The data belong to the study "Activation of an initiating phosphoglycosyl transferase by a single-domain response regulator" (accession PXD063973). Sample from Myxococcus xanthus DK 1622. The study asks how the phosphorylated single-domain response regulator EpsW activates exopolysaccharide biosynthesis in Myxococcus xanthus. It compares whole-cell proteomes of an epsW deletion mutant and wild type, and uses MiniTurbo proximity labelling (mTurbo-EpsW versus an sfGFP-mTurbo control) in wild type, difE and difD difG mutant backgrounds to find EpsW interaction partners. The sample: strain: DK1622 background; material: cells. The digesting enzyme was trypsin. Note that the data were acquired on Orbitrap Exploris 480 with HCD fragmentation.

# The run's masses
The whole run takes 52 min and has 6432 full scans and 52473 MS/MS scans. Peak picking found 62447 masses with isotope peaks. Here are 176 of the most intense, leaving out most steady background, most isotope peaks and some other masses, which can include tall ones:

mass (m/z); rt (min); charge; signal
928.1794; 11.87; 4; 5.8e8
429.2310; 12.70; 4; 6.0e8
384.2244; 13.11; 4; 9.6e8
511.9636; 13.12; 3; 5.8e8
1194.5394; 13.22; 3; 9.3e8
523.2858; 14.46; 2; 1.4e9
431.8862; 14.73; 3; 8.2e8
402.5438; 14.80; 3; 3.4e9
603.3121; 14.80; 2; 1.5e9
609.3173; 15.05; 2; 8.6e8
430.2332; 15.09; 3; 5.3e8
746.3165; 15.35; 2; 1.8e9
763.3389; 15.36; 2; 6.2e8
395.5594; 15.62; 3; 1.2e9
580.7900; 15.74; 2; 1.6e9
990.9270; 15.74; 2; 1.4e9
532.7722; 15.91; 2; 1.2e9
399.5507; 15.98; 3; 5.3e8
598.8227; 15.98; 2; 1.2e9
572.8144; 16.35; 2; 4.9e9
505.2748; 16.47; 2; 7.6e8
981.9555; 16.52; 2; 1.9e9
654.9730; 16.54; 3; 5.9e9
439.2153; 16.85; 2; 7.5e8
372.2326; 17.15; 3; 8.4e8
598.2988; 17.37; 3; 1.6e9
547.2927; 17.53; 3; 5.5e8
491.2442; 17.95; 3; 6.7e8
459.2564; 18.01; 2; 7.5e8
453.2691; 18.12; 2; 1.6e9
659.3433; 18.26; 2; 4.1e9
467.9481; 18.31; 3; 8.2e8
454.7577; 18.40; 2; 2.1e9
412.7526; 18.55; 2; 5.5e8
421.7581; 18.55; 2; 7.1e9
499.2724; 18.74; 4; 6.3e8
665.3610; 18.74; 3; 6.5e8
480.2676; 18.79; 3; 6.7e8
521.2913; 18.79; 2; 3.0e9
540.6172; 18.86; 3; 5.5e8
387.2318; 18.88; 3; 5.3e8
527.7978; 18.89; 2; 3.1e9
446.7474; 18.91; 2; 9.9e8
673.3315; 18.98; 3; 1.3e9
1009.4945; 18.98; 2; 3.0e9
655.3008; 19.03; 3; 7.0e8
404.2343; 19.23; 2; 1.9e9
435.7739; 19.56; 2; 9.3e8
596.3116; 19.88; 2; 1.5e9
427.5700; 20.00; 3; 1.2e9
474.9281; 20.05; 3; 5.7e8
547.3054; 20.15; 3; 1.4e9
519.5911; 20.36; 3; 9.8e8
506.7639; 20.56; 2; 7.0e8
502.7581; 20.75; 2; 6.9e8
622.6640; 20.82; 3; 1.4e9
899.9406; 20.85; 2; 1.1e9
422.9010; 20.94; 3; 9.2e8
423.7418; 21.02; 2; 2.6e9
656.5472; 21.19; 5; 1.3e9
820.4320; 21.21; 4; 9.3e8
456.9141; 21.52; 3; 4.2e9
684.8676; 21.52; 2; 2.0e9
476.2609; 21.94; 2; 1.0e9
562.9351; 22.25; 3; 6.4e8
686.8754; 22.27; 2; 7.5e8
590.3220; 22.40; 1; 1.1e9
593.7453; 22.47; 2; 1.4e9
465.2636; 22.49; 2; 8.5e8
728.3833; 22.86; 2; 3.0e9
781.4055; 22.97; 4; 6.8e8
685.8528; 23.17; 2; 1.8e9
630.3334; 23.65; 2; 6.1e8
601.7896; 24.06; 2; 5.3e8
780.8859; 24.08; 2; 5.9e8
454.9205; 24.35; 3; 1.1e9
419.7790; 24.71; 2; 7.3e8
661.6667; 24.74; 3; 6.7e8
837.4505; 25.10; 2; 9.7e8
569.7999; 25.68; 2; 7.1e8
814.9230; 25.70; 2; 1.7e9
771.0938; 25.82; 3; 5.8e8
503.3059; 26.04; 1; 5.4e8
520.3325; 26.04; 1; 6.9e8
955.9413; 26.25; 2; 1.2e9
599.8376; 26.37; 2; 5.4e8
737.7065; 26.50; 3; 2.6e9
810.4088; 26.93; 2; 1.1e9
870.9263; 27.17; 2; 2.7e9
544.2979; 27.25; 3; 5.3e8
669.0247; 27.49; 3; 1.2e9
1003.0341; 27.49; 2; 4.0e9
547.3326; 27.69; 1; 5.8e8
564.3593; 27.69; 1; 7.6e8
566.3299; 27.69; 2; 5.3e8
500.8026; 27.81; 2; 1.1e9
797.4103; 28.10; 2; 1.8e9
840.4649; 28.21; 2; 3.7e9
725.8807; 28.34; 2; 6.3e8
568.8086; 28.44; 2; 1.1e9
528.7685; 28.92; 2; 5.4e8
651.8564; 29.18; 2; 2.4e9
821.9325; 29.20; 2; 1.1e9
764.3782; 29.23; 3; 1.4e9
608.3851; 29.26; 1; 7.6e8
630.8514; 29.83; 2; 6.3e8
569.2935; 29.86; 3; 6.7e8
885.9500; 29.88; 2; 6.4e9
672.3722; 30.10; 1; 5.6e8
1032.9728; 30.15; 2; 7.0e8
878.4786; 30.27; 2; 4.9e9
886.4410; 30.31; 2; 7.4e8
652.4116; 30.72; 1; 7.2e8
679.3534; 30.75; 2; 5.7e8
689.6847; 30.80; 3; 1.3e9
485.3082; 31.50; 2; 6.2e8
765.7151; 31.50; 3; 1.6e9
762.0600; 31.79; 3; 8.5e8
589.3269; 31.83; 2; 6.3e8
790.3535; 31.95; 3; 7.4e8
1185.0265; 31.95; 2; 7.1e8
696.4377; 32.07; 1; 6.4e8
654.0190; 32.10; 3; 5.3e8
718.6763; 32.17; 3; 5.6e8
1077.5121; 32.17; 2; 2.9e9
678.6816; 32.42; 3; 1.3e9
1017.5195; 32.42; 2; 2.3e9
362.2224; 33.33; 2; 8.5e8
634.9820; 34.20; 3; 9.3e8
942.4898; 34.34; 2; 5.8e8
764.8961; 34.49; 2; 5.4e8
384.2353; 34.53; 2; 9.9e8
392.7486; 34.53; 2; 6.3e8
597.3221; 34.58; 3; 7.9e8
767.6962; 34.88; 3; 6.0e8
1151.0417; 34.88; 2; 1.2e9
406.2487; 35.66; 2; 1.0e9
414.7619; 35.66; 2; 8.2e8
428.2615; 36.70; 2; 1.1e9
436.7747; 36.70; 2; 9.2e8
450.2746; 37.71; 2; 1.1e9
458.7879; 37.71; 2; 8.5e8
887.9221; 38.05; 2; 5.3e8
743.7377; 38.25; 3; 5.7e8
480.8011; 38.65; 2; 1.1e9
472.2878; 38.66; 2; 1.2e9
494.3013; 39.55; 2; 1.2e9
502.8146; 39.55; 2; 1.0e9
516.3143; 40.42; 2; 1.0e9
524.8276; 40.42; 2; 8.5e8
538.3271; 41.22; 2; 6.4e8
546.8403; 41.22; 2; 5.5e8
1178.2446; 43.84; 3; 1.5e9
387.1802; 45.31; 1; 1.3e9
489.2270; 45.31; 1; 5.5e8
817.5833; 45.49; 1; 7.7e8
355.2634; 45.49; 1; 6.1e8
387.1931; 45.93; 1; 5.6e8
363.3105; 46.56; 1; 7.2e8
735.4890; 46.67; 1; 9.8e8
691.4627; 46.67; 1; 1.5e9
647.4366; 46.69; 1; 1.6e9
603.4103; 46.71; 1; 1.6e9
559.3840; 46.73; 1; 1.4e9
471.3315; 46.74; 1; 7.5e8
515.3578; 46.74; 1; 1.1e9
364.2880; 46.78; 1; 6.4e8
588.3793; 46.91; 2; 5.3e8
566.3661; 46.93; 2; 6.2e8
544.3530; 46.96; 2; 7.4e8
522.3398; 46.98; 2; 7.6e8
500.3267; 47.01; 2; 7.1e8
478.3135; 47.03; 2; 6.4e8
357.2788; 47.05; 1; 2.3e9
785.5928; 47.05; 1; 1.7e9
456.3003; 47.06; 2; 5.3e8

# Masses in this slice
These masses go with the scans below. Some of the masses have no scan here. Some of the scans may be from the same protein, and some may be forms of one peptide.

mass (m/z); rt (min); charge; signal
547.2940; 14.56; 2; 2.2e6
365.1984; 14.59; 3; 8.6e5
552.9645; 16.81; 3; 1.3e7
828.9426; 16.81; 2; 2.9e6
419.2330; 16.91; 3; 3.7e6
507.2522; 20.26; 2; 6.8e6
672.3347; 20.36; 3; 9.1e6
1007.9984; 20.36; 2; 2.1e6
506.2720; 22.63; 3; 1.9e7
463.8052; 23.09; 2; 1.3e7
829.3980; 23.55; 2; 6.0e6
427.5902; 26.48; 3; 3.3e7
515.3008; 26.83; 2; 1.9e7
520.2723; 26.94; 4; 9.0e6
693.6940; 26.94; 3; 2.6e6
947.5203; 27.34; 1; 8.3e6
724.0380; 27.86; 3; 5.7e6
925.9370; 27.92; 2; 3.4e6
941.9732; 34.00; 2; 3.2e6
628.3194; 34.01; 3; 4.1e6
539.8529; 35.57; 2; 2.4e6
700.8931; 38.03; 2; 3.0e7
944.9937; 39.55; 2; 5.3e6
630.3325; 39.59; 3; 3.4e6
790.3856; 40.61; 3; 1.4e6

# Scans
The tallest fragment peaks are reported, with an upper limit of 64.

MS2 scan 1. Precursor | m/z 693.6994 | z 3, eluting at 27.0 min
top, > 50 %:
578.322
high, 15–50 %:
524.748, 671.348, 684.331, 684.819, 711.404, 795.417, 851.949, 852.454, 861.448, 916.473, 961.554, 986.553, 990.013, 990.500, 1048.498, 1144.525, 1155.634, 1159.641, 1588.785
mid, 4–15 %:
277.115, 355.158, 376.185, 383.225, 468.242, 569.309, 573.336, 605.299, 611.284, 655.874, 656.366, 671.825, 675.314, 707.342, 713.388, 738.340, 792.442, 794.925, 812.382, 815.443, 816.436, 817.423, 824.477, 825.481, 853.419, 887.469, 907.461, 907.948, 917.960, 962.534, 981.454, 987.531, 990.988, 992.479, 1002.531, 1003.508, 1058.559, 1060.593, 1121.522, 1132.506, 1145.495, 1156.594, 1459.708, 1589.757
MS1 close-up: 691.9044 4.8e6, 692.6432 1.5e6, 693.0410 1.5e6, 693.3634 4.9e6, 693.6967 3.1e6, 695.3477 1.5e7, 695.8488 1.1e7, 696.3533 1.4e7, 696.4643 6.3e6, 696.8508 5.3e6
Call: VFENYDIHVHLPEGAIPK isolated at M+1 [high, 99%]
Peak annotations: 355.16 (int(PEGA)) | 376.19 (b3) | 468.24 (int(PEGAI)) | 655.87 (y12^2) | 684.33 (b11^2) | 711.40 (y7) | 713.39 (y13^2) | 794.93 (y14^2) | 824.48 (y8) | 825.48 (y8 13C) | 851.95 (y15^2) | 852.45 (y15^2 13C) | 907.46 (y16-18^2) | 907.95 (y16-17^2) | 916.47 (y16^2) | 917.96 (b16^2) | 961.55 (y9) | 990.01 (y17^2)

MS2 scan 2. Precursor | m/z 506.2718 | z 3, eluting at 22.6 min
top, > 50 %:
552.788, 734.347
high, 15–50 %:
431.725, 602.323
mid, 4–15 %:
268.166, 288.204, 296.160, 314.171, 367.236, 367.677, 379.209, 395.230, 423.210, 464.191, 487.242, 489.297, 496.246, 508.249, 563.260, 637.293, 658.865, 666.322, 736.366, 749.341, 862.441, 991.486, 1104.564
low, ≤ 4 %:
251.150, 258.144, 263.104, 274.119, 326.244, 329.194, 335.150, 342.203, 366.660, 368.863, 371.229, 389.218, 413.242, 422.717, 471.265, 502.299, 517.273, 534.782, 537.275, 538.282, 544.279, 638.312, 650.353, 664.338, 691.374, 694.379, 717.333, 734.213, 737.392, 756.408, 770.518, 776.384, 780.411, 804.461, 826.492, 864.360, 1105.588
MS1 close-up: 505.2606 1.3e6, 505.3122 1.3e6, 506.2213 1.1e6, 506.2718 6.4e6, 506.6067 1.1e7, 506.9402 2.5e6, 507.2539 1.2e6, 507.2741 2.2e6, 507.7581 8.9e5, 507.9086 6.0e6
Call: EALVLEKPEEFGR [high, 99%]
Peak annotations: 258.14 (int(EK)) | 296.16 (b3-18) | 314.17 (b3) | 326.24 (int(LVL)) | 342.20 (int(VLE)) | 367.68 (y6^2) | 371.23 (int(LEK)) | 379.21 (y3) | 395.23 (b4-18) | 413.24 (b4) | 422.72 (y7-18^2) | 423.21 (y7-17^2) | 431.73 (y7^2) | 487.24 (y8-18^2) | 496.25 (y8^2) | 508.25 (y4) | 544.28 (y9-17^2) | 552.79 (y9^2) | 602.32 (y10^2) | 637.29 (y5) | 650.35 (y11-17^2) | 658.87 (y11^2) | 694.38 (y12^2) | 734.35 (y6) | 862.44 (y7) | 991.49 (y8) | 1104.56 (y9)
Likely also present: SLHAQEIAFNDIR/3 at m/z 505.26, with 288.20 (y2) | 517.27 (y4) | 537.28 (b5) | 664.34 (y5) | 666.32 (b6)

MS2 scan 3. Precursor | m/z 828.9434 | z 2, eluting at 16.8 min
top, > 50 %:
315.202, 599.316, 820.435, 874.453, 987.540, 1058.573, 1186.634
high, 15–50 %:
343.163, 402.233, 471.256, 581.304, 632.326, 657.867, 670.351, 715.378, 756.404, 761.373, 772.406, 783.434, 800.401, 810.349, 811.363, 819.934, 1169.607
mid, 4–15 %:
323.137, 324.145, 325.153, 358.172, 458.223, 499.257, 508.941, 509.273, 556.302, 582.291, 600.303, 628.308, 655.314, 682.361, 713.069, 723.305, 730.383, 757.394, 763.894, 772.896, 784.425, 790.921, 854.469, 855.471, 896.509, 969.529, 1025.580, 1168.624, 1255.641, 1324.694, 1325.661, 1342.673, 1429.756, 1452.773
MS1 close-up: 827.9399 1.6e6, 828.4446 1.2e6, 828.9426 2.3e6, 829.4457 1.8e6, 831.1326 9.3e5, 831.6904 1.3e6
Call: LNDKQALLETESPAK [high, 99%]
Peak annotations: 315.20 (y3) | 325.15 (b3-18) | 343.16 (b3) | 358.17 (int(NDK)) | 402.23 (y4) | 471.26 (b4) | 581.30 (b5-18) | 582.29 (b5-17) | 599.32 (b5) | 632.33 (y6) | 657.87 (y12^2) | 670.35 (b6) | 715.38 (y13^2) | 761.37 (y7) | 763.89 (y14-17^2) | 772.41 (y14^2) | 783.43 (b7) | 819.93 (prec-18^2) | 820.44 (prec-17^2) | 874.45 (y8) | 896.51 (b8) | 969.53 (y9-18) | 987.54 (y9) | 1025.58 (b9) | 1058.57 (y10) | 1168.62 (y11-18) | 1169.61 (y11-17) | 1186.63 (y11) | 1255.64 (b11) | 1324.69 (b12-18) | 1325.66 (b12-17) | 1342.67 (b12) | 1429.76 (y13)

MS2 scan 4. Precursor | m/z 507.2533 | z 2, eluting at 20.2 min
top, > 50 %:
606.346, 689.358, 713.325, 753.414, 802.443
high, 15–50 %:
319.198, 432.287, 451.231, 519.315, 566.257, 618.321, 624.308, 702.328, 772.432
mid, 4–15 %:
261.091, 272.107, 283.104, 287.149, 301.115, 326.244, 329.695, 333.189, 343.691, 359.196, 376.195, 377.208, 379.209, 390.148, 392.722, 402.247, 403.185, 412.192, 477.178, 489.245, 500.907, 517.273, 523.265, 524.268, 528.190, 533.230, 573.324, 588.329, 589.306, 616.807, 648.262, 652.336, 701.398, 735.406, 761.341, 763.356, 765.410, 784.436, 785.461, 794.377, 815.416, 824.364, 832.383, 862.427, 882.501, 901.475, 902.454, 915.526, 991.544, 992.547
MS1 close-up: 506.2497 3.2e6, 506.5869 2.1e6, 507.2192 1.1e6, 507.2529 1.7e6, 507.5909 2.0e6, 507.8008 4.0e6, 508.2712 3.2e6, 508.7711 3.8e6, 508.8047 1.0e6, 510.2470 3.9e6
Call: EMFSSIATK [high, 99%]
Peak annotations: 261.09 (b2) | 319.20 (y3) | 359.20 (int(SSIA)) | 377.21 (y7^2) | 390.15 (b3-18) | 432.29 (y4) | 477.18 (b4-18) | 519.32 (y5) | 606.35 (y6) | 735.41 (y7-18) | 753.41 (y7)
Likely also present: DGQFDFER/2 at m/z 507.22, with 301.12 (b3) | 451.23 (y3) | 566.26 (y4) | 713.33 (y5)

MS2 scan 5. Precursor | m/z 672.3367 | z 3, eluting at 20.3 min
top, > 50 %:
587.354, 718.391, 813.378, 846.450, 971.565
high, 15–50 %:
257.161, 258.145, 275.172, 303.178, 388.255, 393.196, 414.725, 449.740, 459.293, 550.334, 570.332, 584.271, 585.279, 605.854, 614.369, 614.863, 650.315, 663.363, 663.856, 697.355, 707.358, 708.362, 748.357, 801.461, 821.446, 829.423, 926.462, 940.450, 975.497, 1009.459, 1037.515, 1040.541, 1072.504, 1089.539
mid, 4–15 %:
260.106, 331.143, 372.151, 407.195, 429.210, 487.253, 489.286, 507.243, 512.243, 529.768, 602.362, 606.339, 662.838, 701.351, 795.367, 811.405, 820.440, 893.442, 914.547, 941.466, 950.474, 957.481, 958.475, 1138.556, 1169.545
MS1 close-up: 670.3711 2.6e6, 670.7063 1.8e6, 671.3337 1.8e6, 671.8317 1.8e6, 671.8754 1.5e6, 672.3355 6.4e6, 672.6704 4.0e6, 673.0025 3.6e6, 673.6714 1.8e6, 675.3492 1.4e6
Call: TQKEYYLNEQMQAIQK [high, 99%]
Peak annotations: 257.16 (y2-18) | 258.15 (y2-17) | 260.11 (int(QM)) | 275.17 (y2) | 331.14 (int(MQA)) | 372.15 (int(NEQ)) | 388.26 (y3) | 407.20 (b6^2) | 459.29 (y4) | 487.25 (b4) | 512.24 (b8-17^2) | 570.33 (y5-17) | 584.27 (int(KEYY)) | 585.28 (b9^2) | 587.35 (y5) | 650.32 (b5) | 718.39 (y6) | 795.37 (b6-18) | 813.38 (b6) | 829.42 (y7-17) | 846.45 (y7) | 893.44 (y14^2) | 926.46 (b7) | 957.48 (y15^2) | 958.48 (y8-17) | 975.50 (y8) | 1072.50 (y9-17) | 1089.54 (y9) | 1169.55 (b9)

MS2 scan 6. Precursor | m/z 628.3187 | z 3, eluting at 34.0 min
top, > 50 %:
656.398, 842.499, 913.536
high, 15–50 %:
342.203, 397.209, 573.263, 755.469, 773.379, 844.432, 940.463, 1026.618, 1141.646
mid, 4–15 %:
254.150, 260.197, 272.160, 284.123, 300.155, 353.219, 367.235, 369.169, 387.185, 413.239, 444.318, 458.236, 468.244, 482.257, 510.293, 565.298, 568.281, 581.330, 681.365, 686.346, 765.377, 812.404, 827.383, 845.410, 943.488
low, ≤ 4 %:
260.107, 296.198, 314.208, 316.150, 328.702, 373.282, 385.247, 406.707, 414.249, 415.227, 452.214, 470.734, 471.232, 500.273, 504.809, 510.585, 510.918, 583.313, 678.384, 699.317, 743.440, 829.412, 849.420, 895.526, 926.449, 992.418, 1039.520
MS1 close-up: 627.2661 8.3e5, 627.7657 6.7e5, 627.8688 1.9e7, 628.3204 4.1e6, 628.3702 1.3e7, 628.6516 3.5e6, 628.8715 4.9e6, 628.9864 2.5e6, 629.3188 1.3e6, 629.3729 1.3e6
Call: IPPEMLMQVASIDDPAR [high, 99%]
Peak annotations: 458.24 (y4) | 568.28 (b5) | 573.26 (y5) | 681.37 (b6) | 686.35 (y6) | 773.38 (y7) | 812.40 (b7) | 827.38 (y8-17) | 940.46 (b8) | 943.49 (y9)
Likely also present: IDLASVPDALLK/2 at m/z 627.87, with 260.20 (y2) | 342.20 (b3) | 373.28 (y3) | 413.24 (b4) | 444.32 (y4) | 500.27 (b5) | 656.40 (y6) | 755.47 (y7) | 842.50 (y8) | 913.54 (y9) | 1026.62 (y10) | 1141.65 (y11)

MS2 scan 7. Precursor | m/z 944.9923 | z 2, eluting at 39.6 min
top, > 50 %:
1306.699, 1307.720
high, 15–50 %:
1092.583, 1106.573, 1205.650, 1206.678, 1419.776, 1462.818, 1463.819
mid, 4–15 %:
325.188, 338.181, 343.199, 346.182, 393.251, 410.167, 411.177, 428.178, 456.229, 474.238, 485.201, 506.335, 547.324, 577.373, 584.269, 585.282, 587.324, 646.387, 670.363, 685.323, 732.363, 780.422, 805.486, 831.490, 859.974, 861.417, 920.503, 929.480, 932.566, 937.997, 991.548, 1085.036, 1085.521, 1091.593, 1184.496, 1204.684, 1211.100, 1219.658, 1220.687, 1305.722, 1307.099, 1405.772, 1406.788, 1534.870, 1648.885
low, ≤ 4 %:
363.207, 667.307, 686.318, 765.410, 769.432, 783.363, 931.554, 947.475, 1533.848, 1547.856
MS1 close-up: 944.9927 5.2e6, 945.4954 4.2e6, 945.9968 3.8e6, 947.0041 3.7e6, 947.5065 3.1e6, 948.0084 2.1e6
Call: DGPSAGVTIC(+57.02)TALVSALTR [fairly high, 90%]
Peak annotations: 410.17 (b5-18) | 428.18 (b5) | 485.20 (b6) | 547.32 (y5) | 584.27 (b7) | 646.39 (y6) | 667.31 (b8-18) | 685.32 (b8) | 931.55 (y9) | 1091.59 (y10) | 1204.68 (y11) | 1305.72 (y12)

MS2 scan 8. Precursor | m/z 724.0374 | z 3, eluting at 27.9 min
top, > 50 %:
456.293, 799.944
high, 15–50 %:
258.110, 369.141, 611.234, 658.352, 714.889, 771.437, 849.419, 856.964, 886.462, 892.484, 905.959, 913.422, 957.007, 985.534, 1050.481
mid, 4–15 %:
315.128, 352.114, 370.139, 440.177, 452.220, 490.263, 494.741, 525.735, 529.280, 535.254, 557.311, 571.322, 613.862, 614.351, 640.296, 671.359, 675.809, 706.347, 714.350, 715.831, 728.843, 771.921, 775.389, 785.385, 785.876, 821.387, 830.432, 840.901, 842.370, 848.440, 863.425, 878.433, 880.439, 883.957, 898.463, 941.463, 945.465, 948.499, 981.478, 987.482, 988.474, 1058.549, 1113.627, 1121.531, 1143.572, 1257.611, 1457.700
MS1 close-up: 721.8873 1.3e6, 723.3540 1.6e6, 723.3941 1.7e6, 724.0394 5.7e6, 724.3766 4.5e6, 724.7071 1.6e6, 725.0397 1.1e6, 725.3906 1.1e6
Call: EQEANGLSDLKVDISDPALR [high, 99%]
Peak annotations: 258.11 (b2) | 315.13 (int(EAN)) | 369.14 (b3-18) | 440.18 (b4-18) | 456.29 (y4) | 571.32 (y5) | 613.86 (y11^2) | 658.35 (y6) | 714.89 (y13^2) | 771.44 (y7) | 799.94 (y15^2) | 856.96 (y16^2) | 886.46 (y8) | 892.48 (y17^2) | 948.50 (y18-17^2) | 957.01 (y18^2) | 985.53 (y9) | 1113.63 (y10)

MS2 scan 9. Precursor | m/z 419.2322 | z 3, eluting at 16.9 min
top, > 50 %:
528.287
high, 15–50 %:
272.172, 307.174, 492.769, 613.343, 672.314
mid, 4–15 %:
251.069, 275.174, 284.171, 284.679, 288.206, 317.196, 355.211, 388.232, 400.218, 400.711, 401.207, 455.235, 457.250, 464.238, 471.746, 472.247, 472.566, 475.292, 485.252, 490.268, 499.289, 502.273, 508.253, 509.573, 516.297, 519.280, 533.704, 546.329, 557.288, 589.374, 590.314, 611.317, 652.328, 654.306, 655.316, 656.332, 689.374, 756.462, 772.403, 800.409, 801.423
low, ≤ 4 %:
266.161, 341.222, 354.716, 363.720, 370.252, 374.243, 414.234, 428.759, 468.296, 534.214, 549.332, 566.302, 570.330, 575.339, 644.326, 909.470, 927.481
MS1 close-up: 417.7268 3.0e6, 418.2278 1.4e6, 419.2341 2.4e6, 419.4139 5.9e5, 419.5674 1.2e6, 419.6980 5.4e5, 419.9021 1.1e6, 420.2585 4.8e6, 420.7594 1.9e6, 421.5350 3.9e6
Call: SIAALKDAMAHK [high, 99%]
Peak annotations: 266.16 (y2-18) | 284.17 (y2) | 355.21 (y3) | 400.71 (y7^2) | 457.25 (y8^2) | 492.77 (y9^2) | 519.28 (y10-18^2) | 528.29 (y10^2) | 557.29 (y5) | 654.31 (y6-18) | 672.31 (y6) | 800.41 (y7)
Likely also present: VGDKVPLATVGAK/3 at m/z 418.92, with 275.17 (y3) | 374.24 (y4) | 400.22 (b4) | 499.29 (b5) | 756.46 (y8)

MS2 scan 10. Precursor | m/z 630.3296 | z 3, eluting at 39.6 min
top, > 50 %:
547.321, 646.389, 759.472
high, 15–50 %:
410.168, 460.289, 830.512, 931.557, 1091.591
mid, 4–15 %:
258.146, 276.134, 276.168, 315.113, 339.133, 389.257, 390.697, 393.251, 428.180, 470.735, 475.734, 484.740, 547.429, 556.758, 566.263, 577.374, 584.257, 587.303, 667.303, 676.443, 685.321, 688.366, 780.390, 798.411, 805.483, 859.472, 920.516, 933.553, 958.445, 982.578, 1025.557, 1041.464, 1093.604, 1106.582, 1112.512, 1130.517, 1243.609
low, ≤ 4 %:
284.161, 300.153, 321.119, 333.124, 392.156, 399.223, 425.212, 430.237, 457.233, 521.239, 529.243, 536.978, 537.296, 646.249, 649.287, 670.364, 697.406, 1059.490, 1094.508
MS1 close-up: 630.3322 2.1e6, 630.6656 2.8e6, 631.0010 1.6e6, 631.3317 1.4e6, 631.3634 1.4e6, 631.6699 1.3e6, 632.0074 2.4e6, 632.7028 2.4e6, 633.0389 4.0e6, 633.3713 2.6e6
The same neutral mass as scan 7, in a different charge state and at about the same time. The peaks in common include scan 7's b5, b8, y5, y6, y9 and y10.
Call: DGPSAGVTIC(+57.02)TALVSALTR [high, 99%]
Peak annotations: 258.15 (int(GVT)) | 276.17 (y2) | 315.11 (int(C(+57.02)TA-18)) | 333.12 (int(C(+57.02)TA)) | 339.13 (b4-18) | 389.26 (y3) | 410.17 (b5-18) | 428.18 (b5) | 460.29 (y4) | 537.30 (y10-18^2) | 547.32 (y5) | 566.26 (b7-18) | 646.39 (y6) | 667.30 (b8-18) | 685.32 (b8) | 759.47 (y7) | 780.39 (b9-18) | 798.41 (b9) | 830.51 (y8) | 931.56 (y9) | 958.45 (b10) | 1041.46 (b11-18) | 1059.49 (b11) | 1091.59 (y10) | 1112.51 (b12-18) | 1130.52 (b12) | 1243.61 (b13)

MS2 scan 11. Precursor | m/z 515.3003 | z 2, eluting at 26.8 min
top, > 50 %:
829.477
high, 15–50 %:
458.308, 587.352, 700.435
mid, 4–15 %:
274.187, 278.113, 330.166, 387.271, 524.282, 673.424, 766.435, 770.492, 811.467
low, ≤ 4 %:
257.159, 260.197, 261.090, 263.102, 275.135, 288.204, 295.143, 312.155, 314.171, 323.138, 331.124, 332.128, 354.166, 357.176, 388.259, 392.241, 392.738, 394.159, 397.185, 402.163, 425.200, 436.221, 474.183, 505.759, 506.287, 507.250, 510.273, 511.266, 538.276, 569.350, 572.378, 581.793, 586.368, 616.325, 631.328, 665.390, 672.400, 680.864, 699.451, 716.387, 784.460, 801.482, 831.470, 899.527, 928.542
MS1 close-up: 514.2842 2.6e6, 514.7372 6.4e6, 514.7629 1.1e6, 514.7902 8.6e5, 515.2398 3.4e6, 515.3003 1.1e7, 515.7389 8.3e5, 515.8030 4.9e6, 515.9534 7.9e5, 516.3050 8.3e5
Call: TVELEALVR [high, 99%]
Peak annotations: 257.16 (y2-17) | 274.19 (y2) | 312.16 (b3-18) | 314.17 (int(LEA)) | 330.17 (b3) | 387.27 (y3) | 458.31 (y4) | 587.35 (y5) | 700.44 (y6) | 811.47 (y7-18) | 829.48 (y7) | 928.54 (y8)

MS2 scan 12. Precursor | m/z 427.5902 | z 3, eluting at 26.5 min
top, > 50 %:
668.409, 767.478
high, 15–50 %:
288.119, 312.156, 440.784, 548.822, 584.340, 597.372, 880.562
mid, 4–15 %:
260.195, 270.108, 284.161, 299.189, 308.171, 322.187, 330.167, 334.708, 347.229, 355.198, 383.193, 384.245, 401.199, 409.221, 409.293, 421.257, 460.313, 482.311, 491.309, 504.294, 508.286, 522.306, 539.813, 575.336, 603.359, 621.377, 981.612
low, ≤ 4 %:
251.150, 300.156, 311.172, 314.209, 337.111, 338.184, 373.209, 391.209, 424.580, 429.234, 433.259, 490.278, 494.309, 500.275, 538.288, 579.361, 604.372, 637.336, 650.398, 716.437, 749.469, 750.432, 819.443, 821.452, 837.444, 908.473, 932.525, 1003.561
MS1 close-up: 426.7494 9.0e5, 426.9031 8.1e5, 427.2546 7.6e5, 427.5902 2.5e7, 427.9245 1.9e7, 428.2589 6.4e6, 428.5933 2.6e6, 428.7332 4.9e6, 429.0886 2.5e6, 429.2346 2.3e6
Call: LADTIVAHLSLK [high, 99%]
Peak annotations: 251.15 (int(HL)) | 260.20 (y2) | 270.11 (int(ADT-18)) | 288.12 (int(ADT)) | 299.19 (y5^2) | 300.16 (b3) | 308.17 (int(VAH)) | 312.16 (int(DTI-18)) | 314.21 (int(TIV)) | 322.19 (int(AHL)) | 330.17 (int(DTI)) | 334.71 (y6^2) | 338.18 (int(HLS)) | 347.23 (y3) | 373.21 (a4) | 383.19 (b4-18) | 384.25 (y7^2) | 401.20 (b4) | 409.22 (int(AHLS)) | 421.26 (int(IVAH)) | 429.23 (int(DTIV)) | 440.78 (y8^2) | 460.31 (y4) | 491.31 (y9^2) | 539.81 (y10-18^2) | 548.82 (y10^2) | 575.34 (y11-18^2) | 579.36 (y5-18) | 584.34 (y11^2) | 597.37 (y5) | 650.40 (y6-18) | 668.41 (y6) | 749.47 (y7-18) | 767.48 (y7) | 821.45 (b8) | 880.56 (y8) | 981.61 (y9) | 1003.56 (b10-18)

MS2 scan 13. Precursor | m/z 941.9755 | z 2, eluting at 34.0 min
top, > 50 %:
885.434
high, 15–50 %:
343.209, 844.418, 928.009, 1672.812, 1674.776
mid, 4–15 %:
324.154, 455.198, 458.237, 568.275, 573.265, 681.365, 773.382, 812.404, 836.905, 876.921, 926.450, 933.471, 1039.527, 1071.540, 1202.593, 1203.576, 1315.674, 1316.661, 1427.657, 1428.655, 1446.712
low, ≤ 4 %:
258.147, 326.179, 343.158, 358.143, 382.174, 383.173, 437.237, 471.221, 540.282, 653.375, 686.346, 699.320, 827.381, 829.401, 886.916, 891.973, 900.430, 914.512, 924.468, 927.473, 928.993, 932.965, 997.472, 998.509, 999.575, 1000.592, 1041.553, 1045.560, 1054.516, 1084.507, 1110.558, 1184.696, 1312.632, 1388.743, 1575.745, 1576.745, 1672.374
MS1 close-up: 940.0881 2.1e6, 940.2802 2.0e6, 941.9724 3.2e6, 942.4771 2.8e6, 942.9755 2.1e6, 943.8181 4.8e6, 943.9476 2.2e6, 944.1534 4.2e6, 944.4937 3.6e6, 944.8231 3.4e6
Same neutral mass as scan 6, at another charge and at about the same time. The peaks in common include scan 6's b5, b6, b7, y4, y5, y6 and y7.
Call: IPPEMLMQVASIDDPAR [high, 99%]
Peak annotations: 258.15 (int(VAS)) | 324.15 (int(PPE)) | 326.18 (y3-17) | 343.21 (y3) | 358.14 (int(PEM)) | 437.24 (b4) | 455.20 (int(PPEM)) | 458.24 (y4) | 540.28 (a5) | 568.28 (b5) | 573.27 (y5) | 681.37 (b6) | 686.35 (y6) | 699.32 (int(PPEMLM)) | 773.38 (y7) | 812.40 (b7) | 827.38 (y8-17) | 836.91 (y15^2) | 844.42 (y8) | 876.92 (y16-17^2) | 885.43 (y16^2) | 926.45 (y9-17) | 932.97 (prec-18^2) | 933.47 (prec-17^2) | 1039.53 (b9) | 1054.52 (y10-17) | 1071.54 (y10) | 1110.56 (b10) | 1202.59 (y11) | 1315.67 (y12) | 1446.71 (y13) | 1575.75 (y14) | 1576.75 (y14 13C) | 1672.81 (y15)

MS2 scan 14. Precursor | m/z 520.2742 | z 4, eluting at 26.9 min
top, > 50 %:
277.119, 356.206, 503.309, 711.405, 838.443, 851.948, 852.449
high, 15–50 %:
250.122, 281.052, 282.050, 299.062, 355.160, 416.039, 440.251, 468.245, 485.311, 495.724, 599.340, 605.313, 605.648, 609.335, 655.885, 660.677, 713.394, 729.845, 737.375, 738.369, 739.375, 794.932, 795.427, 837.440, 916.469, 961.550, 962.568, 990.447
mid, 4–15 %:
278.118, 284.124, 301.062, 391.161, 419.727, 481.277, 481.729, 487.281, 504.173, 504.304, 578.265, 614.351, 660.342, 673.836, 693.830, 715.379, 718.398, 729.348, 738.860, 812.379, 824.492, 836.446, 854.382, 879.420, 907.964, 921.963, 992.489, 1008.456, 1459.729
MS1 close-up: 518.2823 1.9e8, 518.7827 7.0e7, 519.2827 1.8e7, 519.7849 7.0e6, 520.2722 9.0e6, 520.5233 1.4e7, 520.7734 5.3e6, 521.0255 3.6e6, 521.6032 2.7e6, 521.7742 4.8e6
Call: VFENYDIHVHLPEGAIPK [high, 99%]
Peak annotations: 284.12 (int(PEG)) | 355.16 (int(PEGA)) | 356.21 (y7^2) | 391.16 (int(FEN)) | 468.25 (int(PEGAI)) | 481.28 (y9^2) | 485.31 (y5) | 487.28 (int(IHVH)) | 599.34 (y11^2) | 614.35 (y6) | 655.89 (y12^2) | 660.34 (y17^3) | 660.68 (y17^3 13C) | 711.41 (y7) | 713.39 (y13^2) | 794.93 (y14^2) | 795.43 (y14^2 13C) | 824.49 (y8) | 851.95 (y15^2) | 852.45 (y15^2 13C) | 907.96 (y16-17^2) | 916.47 (y16^2) | 961.55 (y9)

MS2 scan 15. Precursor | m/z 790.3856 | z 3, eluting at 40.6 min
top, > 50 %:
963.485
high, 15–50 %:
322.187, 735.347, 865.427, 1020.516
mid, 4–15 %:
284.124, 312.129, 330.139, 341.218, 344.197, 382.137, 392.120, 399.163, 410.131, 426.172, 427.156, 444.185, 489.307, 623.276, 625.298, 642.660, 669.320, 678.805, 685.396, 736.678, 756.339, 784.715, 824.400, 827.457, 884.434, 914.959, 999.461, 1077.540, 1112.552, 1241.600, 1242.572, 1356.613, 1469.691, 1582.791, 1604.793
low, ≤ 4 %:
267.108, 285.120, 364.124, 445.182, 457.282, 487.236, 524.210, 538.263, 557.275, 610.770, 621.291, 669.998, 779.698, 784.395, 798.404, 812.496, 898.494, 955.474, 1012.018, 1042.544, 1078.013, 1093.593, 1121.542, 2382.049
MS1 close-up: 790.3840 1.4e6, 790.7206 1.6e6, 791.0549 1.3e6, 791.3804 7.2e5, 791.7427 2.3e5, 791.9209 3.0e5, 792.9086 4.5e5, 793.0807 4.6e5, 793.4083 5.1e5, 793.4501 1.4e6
Call: AGSNNPVFLLDEIDKMSTDFR [high, 99%]
Peak annotations: 312.13 (b4-18) | 322.19 (y2) | 330.14 (b4) | 344.20 (int(PVF)) | 426.17 (b5-18) | 427.16 (b5-17) | 444.19 (b5) | 457.28 (int(PVFL)) | 524.21 (b6-17) | 538.26 (y4) | 621.29 (y10^2) | 623.28 (b7-17) | 625.30 (y5) | 678.81 (y11^2) | 685.40 (int(PVFLLD)) | 735.35 (y12^2) | 756.34 (y6) | 784.40 (prec-18^3) | 784.72 (prec-17^3) | 798.40 (b15-18^2) | 865.43 (y14^2) | 884.43 (y7) | 914.96 (y15^2) | 963.49 (y16^2) | 999.46 (y8) | 1020.52 (y17^2) | 1077.54 (y18^2) | 1112.55 (y9) | 1241.60 (y10) | 1356.61 (y11) | 1469.69 (y12) | 1582.79 (y13)

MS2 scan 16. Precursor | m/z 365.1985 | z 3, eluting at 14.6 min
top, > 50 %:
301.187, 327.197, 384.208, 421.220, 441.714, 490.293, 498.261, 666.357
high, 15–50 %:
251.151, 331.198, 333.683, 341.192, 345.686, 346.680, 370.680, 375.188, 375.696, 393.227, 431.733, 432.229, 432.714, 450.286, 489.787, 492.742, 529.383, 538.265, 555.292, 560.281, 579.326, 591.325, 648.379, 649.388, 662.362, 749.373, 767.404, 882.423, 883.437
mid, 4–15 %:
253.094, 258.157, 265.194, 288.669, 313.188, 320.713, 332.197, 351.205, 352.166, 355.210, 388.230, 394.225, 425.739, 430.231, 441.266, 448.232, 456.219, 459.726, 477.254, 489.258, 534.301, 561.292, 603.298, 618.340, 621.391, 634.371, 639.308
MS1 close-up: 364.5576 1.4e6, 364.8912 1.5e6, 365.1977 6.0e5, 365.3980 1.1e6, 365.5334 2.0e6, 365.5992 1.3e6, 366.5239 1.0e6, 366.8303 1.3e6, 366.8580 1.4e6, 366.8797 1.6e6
Call: RTYIGAMPGK [high, 99%]
Peak annotations: 258.16 (b2) | 301.19 (y3) | 393.23 (a3) | 421.22 (b3) | 432.23 (y4) | 534.30 (b4) | 560.28 (y6) | 591.33 (b5) | 634.37 (a6) | 662.36 (b6)
Likely also present: NKPHVNIGTIGHVDHGK/5 at m/z 365.40, with 341.19 (y3) | 456.22 (y4) | 477.25 (b4) | 555.29 (y5) | 749.37 (y7)

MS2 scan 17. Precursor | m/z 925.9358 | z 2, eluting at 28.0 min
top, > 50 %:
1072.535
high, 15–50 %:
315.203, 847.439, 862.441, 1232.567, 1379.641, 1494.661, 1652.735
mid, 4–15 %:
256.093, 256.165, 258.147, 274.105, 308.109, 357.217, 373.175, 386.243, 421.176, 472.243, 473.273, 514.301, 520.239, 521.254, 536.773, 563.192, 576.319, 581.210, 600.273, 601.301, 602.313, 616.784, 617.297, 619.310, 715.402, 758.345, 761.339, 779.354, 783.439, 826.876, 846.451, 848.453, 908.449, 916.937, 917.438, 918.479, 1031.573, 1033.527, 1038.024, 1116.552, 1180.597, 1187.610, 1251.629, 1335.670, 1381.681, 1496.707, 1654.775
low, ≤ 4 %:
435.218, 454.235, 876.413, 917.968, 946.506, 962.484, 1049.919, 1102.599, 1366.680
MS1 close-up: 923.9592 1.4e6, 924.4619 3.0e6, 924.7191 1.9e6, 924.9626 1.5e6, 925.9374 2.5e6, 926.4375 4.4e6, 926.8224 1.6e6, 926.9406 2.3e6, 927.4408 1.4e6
Call: VVGTDFC(+57.02)PEMLESAPAK [high, 99%]
Peak annotations: 256.09 (int(GTD-18)) | 256.17 (b3) | 258.15 (int(VGT)) | 274.11 (int(GTD)) | 308.11 (int(FC(+57.02))) | 315.20 (y3) | 357.22 (b4) | 373.18 (int(VGTD)) | 386.24 (y4) | 421.18 (int(GTDF)) | 454.24 (b5-18) | 472.24 (b5) | 473.27 (y5) | 536.77 (y10^2) | 600.27 (int(PEMLE)) | 601.30 (b6-18) | 602.31 (y6) | 616.78 (y11^2) | 619.31 (b6) | 715.40 (y7) | 761.34 (b7-18) | 779.35 (b7) | 826.88 (y15^2) | 846.45 (y8) | 876.41 (y16^2) | 916.94 (prec-18^2) | 917.44 (prec-17^2) | 1072.54 (y10) | 1232.57 (y11) | 1379.64 (y12) | 1494.66 (y13) | 1652.74 (y15)
Likely also present: KYNVAPVSSPIEVQYAIAPGTAM(+15.99)VQK/3 at m/z 926.49, with 576.32 (b5) | 847.44 (y8) | 918.48 (y9) | 946.51 (b9) | 1102.60 (y11)

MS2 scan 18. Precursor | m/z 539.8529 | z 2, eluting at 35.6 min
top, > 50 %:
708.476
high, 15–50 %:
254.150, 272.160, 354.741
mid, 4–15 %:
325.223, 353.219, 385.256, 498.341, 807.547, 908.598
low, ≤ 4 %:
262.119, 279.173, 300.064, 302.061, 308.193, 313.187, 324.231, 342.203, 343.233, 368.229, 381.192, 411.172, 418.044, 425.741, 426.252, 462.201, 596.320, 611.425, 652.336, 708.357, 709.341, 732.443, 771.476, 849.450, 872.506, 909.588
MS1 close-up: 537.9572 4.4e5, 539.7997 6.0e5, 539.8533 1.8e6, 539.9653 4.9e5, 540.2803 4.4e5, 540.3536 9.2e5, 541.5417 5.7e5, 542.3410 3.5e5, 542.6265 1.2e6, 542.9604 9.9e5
Call: GLTVPLLPLR [high, 99%]
Peak annotations: 254.15 (b3-18) | 272.16 (b3) | 324.23 (int(PLL)) | 353.22 (b4-18) | 354.74 (y6^2) | 368.23 (y3-17) | 385.26 (y3) | 498.34 (y4) | 611.43 (y5) | 708.48 (y6) | 807.55 (y7) | 908.60 (y8)

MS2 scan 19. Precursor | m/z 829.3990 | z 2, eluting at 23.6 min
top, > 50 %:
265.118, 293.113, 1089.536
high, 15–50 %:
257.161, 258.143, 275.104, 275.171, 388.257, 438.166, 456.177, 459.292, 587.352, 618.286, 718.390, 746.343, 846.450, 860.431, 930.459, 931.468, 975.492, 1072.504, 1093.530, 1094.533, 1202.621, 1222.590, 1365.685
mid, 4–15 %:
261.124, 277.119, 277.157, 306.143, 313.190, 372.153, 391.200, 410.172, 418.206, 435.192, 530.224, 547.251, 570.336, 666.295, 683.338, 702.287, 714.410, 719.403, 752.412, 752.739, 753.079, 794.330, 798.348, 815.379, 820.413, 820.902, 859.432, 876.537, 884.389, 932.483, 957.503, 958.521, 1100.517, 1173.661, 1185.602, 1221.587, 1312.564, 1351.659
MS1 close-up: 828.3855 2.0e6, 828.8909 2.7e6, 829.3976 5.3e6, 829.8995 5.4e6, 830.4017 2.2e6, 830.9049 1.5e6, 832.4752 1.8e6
Compared with scan 5, this peptide measures about 357.20 Da lighter. Shared peaks include scan 5's y2, y3, y4, y5, y6, y7, y8 and y9. Moved by the same mass: that scan's b5 to 293.11 (b2 here), b6 to 456.18 (b3 here).
Call: EYYLNEQMQAIQK [high, 99%]
Peak annotations: 257.16 (y2-18) | 258.14 (y2-17) | 265.12 (a2) | 275.10 (b2-18) | 275.17 (y2) | 277.16 (int(YL)) | 293.11 (b2) | 313.19 (int(QAI)) | 372.15 (int(NEQ)) | 388.26 (y3) | 391.20 (int(YLN)) | 438.17 (b3-18) | 456.18 (b3) | 459.29 (y4) | 587.35 (y5) | 718.39 (y6) | 794.33 (b6-18) | 846.45 (y7) | 975.49 (y8) | 1072.50 (y9-17) | 1089.54 (y9) | 1185.60 (y10-17) | 1202.62 (y10) | 1365.69 (y11)

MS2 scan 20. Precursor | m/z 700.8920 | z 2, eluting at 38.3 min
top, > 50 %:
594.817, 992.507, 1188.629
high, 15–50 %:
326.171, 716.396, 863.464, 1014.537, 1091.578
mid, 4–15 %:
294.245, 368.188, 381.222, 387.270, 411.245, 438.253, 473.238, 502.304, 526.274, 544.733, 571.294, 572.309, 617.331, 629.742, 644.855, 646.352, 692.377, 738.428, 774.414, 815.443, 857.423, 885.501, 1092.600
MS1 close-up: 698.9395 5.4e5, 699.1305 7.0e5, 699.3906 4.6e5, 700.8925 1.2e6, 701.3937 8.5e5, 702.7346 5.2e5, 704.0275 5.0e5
Call: IVPVEFVDDVLR [high, 99%]
Peak annotations: 326.17 (int(PVE)) | 387.27 (y3) | 473.24 (int(PVEF)) | 502.30 (y4) | 572.31 (int(PVEFV)) | 594.82 (y10^2) | 617.33 (y5) | 692.38 (prec-17^2) | 716.40 (y6) | 863.46 (y7) | 992.51 (y8) | 1091.58 (y9) | 1188.63 (y10)

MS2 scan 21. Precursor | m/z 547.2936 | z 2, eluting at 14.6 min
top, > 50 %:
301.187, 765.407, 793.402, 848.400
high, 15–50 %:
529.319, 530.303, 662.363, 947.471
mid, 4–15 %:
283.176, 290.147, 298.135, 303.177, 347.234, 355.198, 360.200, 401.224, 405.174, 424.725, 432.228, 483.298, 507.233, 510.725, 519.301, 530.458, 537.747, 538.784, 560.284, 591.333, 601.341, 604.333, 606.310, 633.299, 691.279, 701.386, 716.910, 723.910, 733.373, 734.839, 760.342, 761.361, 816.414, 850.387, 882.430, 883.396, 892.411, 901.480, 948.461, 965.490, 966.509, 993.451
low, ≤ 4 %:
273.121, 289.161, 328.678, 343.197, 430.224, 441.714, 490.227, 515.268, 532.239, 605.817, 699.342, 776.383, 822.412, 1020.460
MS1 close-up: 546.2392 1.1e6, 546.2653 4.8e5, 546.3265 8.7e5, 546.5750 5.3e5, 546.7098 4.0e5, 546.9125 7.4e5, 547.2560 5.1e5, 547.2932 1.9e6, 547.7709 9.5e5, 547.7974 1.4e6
Same neutral mass as scan 16, at another charge and at about the same time. Shared peaks include scan 16's b5, b6, y3, y4 and y6.
Call: RTYIGAMPGK [high, 99%]
Peak annotations: 283.18 (y3-18) | 301.19 (y3) | 328.68 (y7-17^2) | 432.23 (y4) | 538.78 (prec-17^2) | 560.28 (y6) | 591.33 (b5) | 662.36 (b6) | 765.41 (a7) | 776.38 (b7-17) | 793.40 (b7) | 947.47 (b9)

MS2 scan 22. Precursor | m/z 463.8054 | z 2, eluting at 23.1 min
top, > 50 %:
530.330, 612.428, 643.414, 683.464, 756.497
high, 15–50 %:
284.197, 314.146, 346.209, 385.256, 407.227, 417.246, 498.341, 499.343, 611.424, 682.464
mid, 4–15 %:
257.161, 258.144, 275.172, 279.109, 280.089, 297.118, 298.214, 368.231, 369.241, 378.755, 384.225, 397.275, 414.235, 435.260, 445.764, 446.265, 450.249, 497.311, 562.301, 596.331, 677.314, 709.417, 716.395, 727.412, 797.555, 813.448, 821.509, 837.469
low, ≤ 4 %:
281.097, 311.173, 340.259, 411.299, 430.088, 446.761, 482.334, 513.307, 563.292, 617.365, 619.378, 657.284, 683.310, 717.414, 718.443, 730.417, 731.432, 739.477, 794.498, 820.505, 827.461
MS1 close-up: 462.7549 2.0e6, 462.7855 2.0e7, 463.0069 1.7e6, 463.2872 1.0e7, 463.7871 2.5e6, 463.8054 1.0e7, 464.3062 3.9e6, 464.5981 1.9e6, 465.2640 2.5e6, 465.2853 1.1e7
Call: AVILLAAQK [high, 99%]
Peak annotations: 257.16 (y2-18) | 258.14 (y2-17) | 275.17 (y2) | 284.20 (b3) | 298.21 (int(LLA)) | 340.26 (int(ILL)) | 346.21 (y3) | 378.76 (y7^2) | 384.23 (int(LAAQ)) | 411.30 (int(ILLA)) | 417.25 (y4) | 513.31 (y5-17) | 530.33 (y5) | 643.41 (y6) | 739.48 (y7-17) | 756.50 (y7)
Likely also present: NQAILPLR/2 at m/z 462.79, with 314.15 (b3) | 385.26 (y3) | 498.34 (y4) | 611.42 (y5) | 682.46 (y6)

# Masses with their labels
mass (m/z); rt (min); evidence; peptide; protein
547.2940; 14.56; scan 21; RTYIGAMPGK; lon1
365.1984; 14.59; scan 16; RTYIGAMPGK; lon1
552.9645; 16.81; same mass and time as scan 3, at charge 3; LNDKQALLETESPAK; lon1
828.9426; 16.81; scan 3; LNDKQALLETESPAK; lon1
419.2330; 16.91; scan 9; SIAALKDAMAHK; lon1
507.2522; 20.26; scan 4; EMFSSIATK; ubiE
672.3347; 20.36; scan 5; TQKEYYLNEQMQAIQK; lon1
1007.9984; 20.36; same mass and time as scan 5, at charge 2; TQKEYYLNEQMQAIQK; lon1
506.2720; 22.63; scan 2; EALVLEKPEEFGR; lon1
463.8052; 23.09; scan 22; AVILLAAQK; lon1
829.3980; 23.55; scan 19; EYYLNEQMQAIQK; lon1
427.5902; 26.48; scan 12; LADTIVAHLSLK; lon1
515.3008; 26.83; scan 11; TVELEALVR; lon1
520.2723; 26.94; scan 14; VFENYDIHVHLPEGAIPK; lon1
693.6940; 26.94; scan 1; VFENYDIHVHLPEGAIPK isolated at M+1; lon1
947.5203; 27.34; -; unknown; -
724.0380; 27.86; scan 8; EQEANGLSDLKVDISDPALR; lon1
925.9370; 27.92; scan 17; VVGTDFC(+57.02)PEMLESAPAK; ubiE
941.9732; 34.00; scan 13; IPPEMLMQVASIDDPAR; lon1
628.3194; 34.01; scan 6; IPPEMLMQVASIDDPAR; lon1
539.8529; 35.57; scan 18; GLTVPLLPLR; lon1
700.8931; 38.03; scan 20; IVPVEFVDDVLR; lon1
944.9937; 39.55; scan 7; DGPSAGVTIC(+57.02)TALVSALTR; lon1
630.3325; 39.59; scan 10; DGPSAGVTIC(+57.02)TALVSALTR; lon1
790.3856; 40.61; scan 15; AGSNNPVFLLDEIDKMSTDFR; lon1

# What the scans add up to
- Scans 1, 2, 3, 5, 6, 7, 8, 9, 10, 11, 12, 13, 14, 15, 16, 18, 19, 20, 21 and 22: 16 peptides of Lon protease 1 (lon1, P36773). These scans cover residues 15-24, 43-54, 60-68, 136-144, 160-203, 236-251, 408-417, 425-445, 523-542, 670-706 and 769-793 of its 817 residues.
- Scans 4 and 17: 2 peptides of Demethylmenaquinone methyltransferase (ubiE, Q1D6K4). These scans cover residues 7-15 and 71-87 of its 229 residues.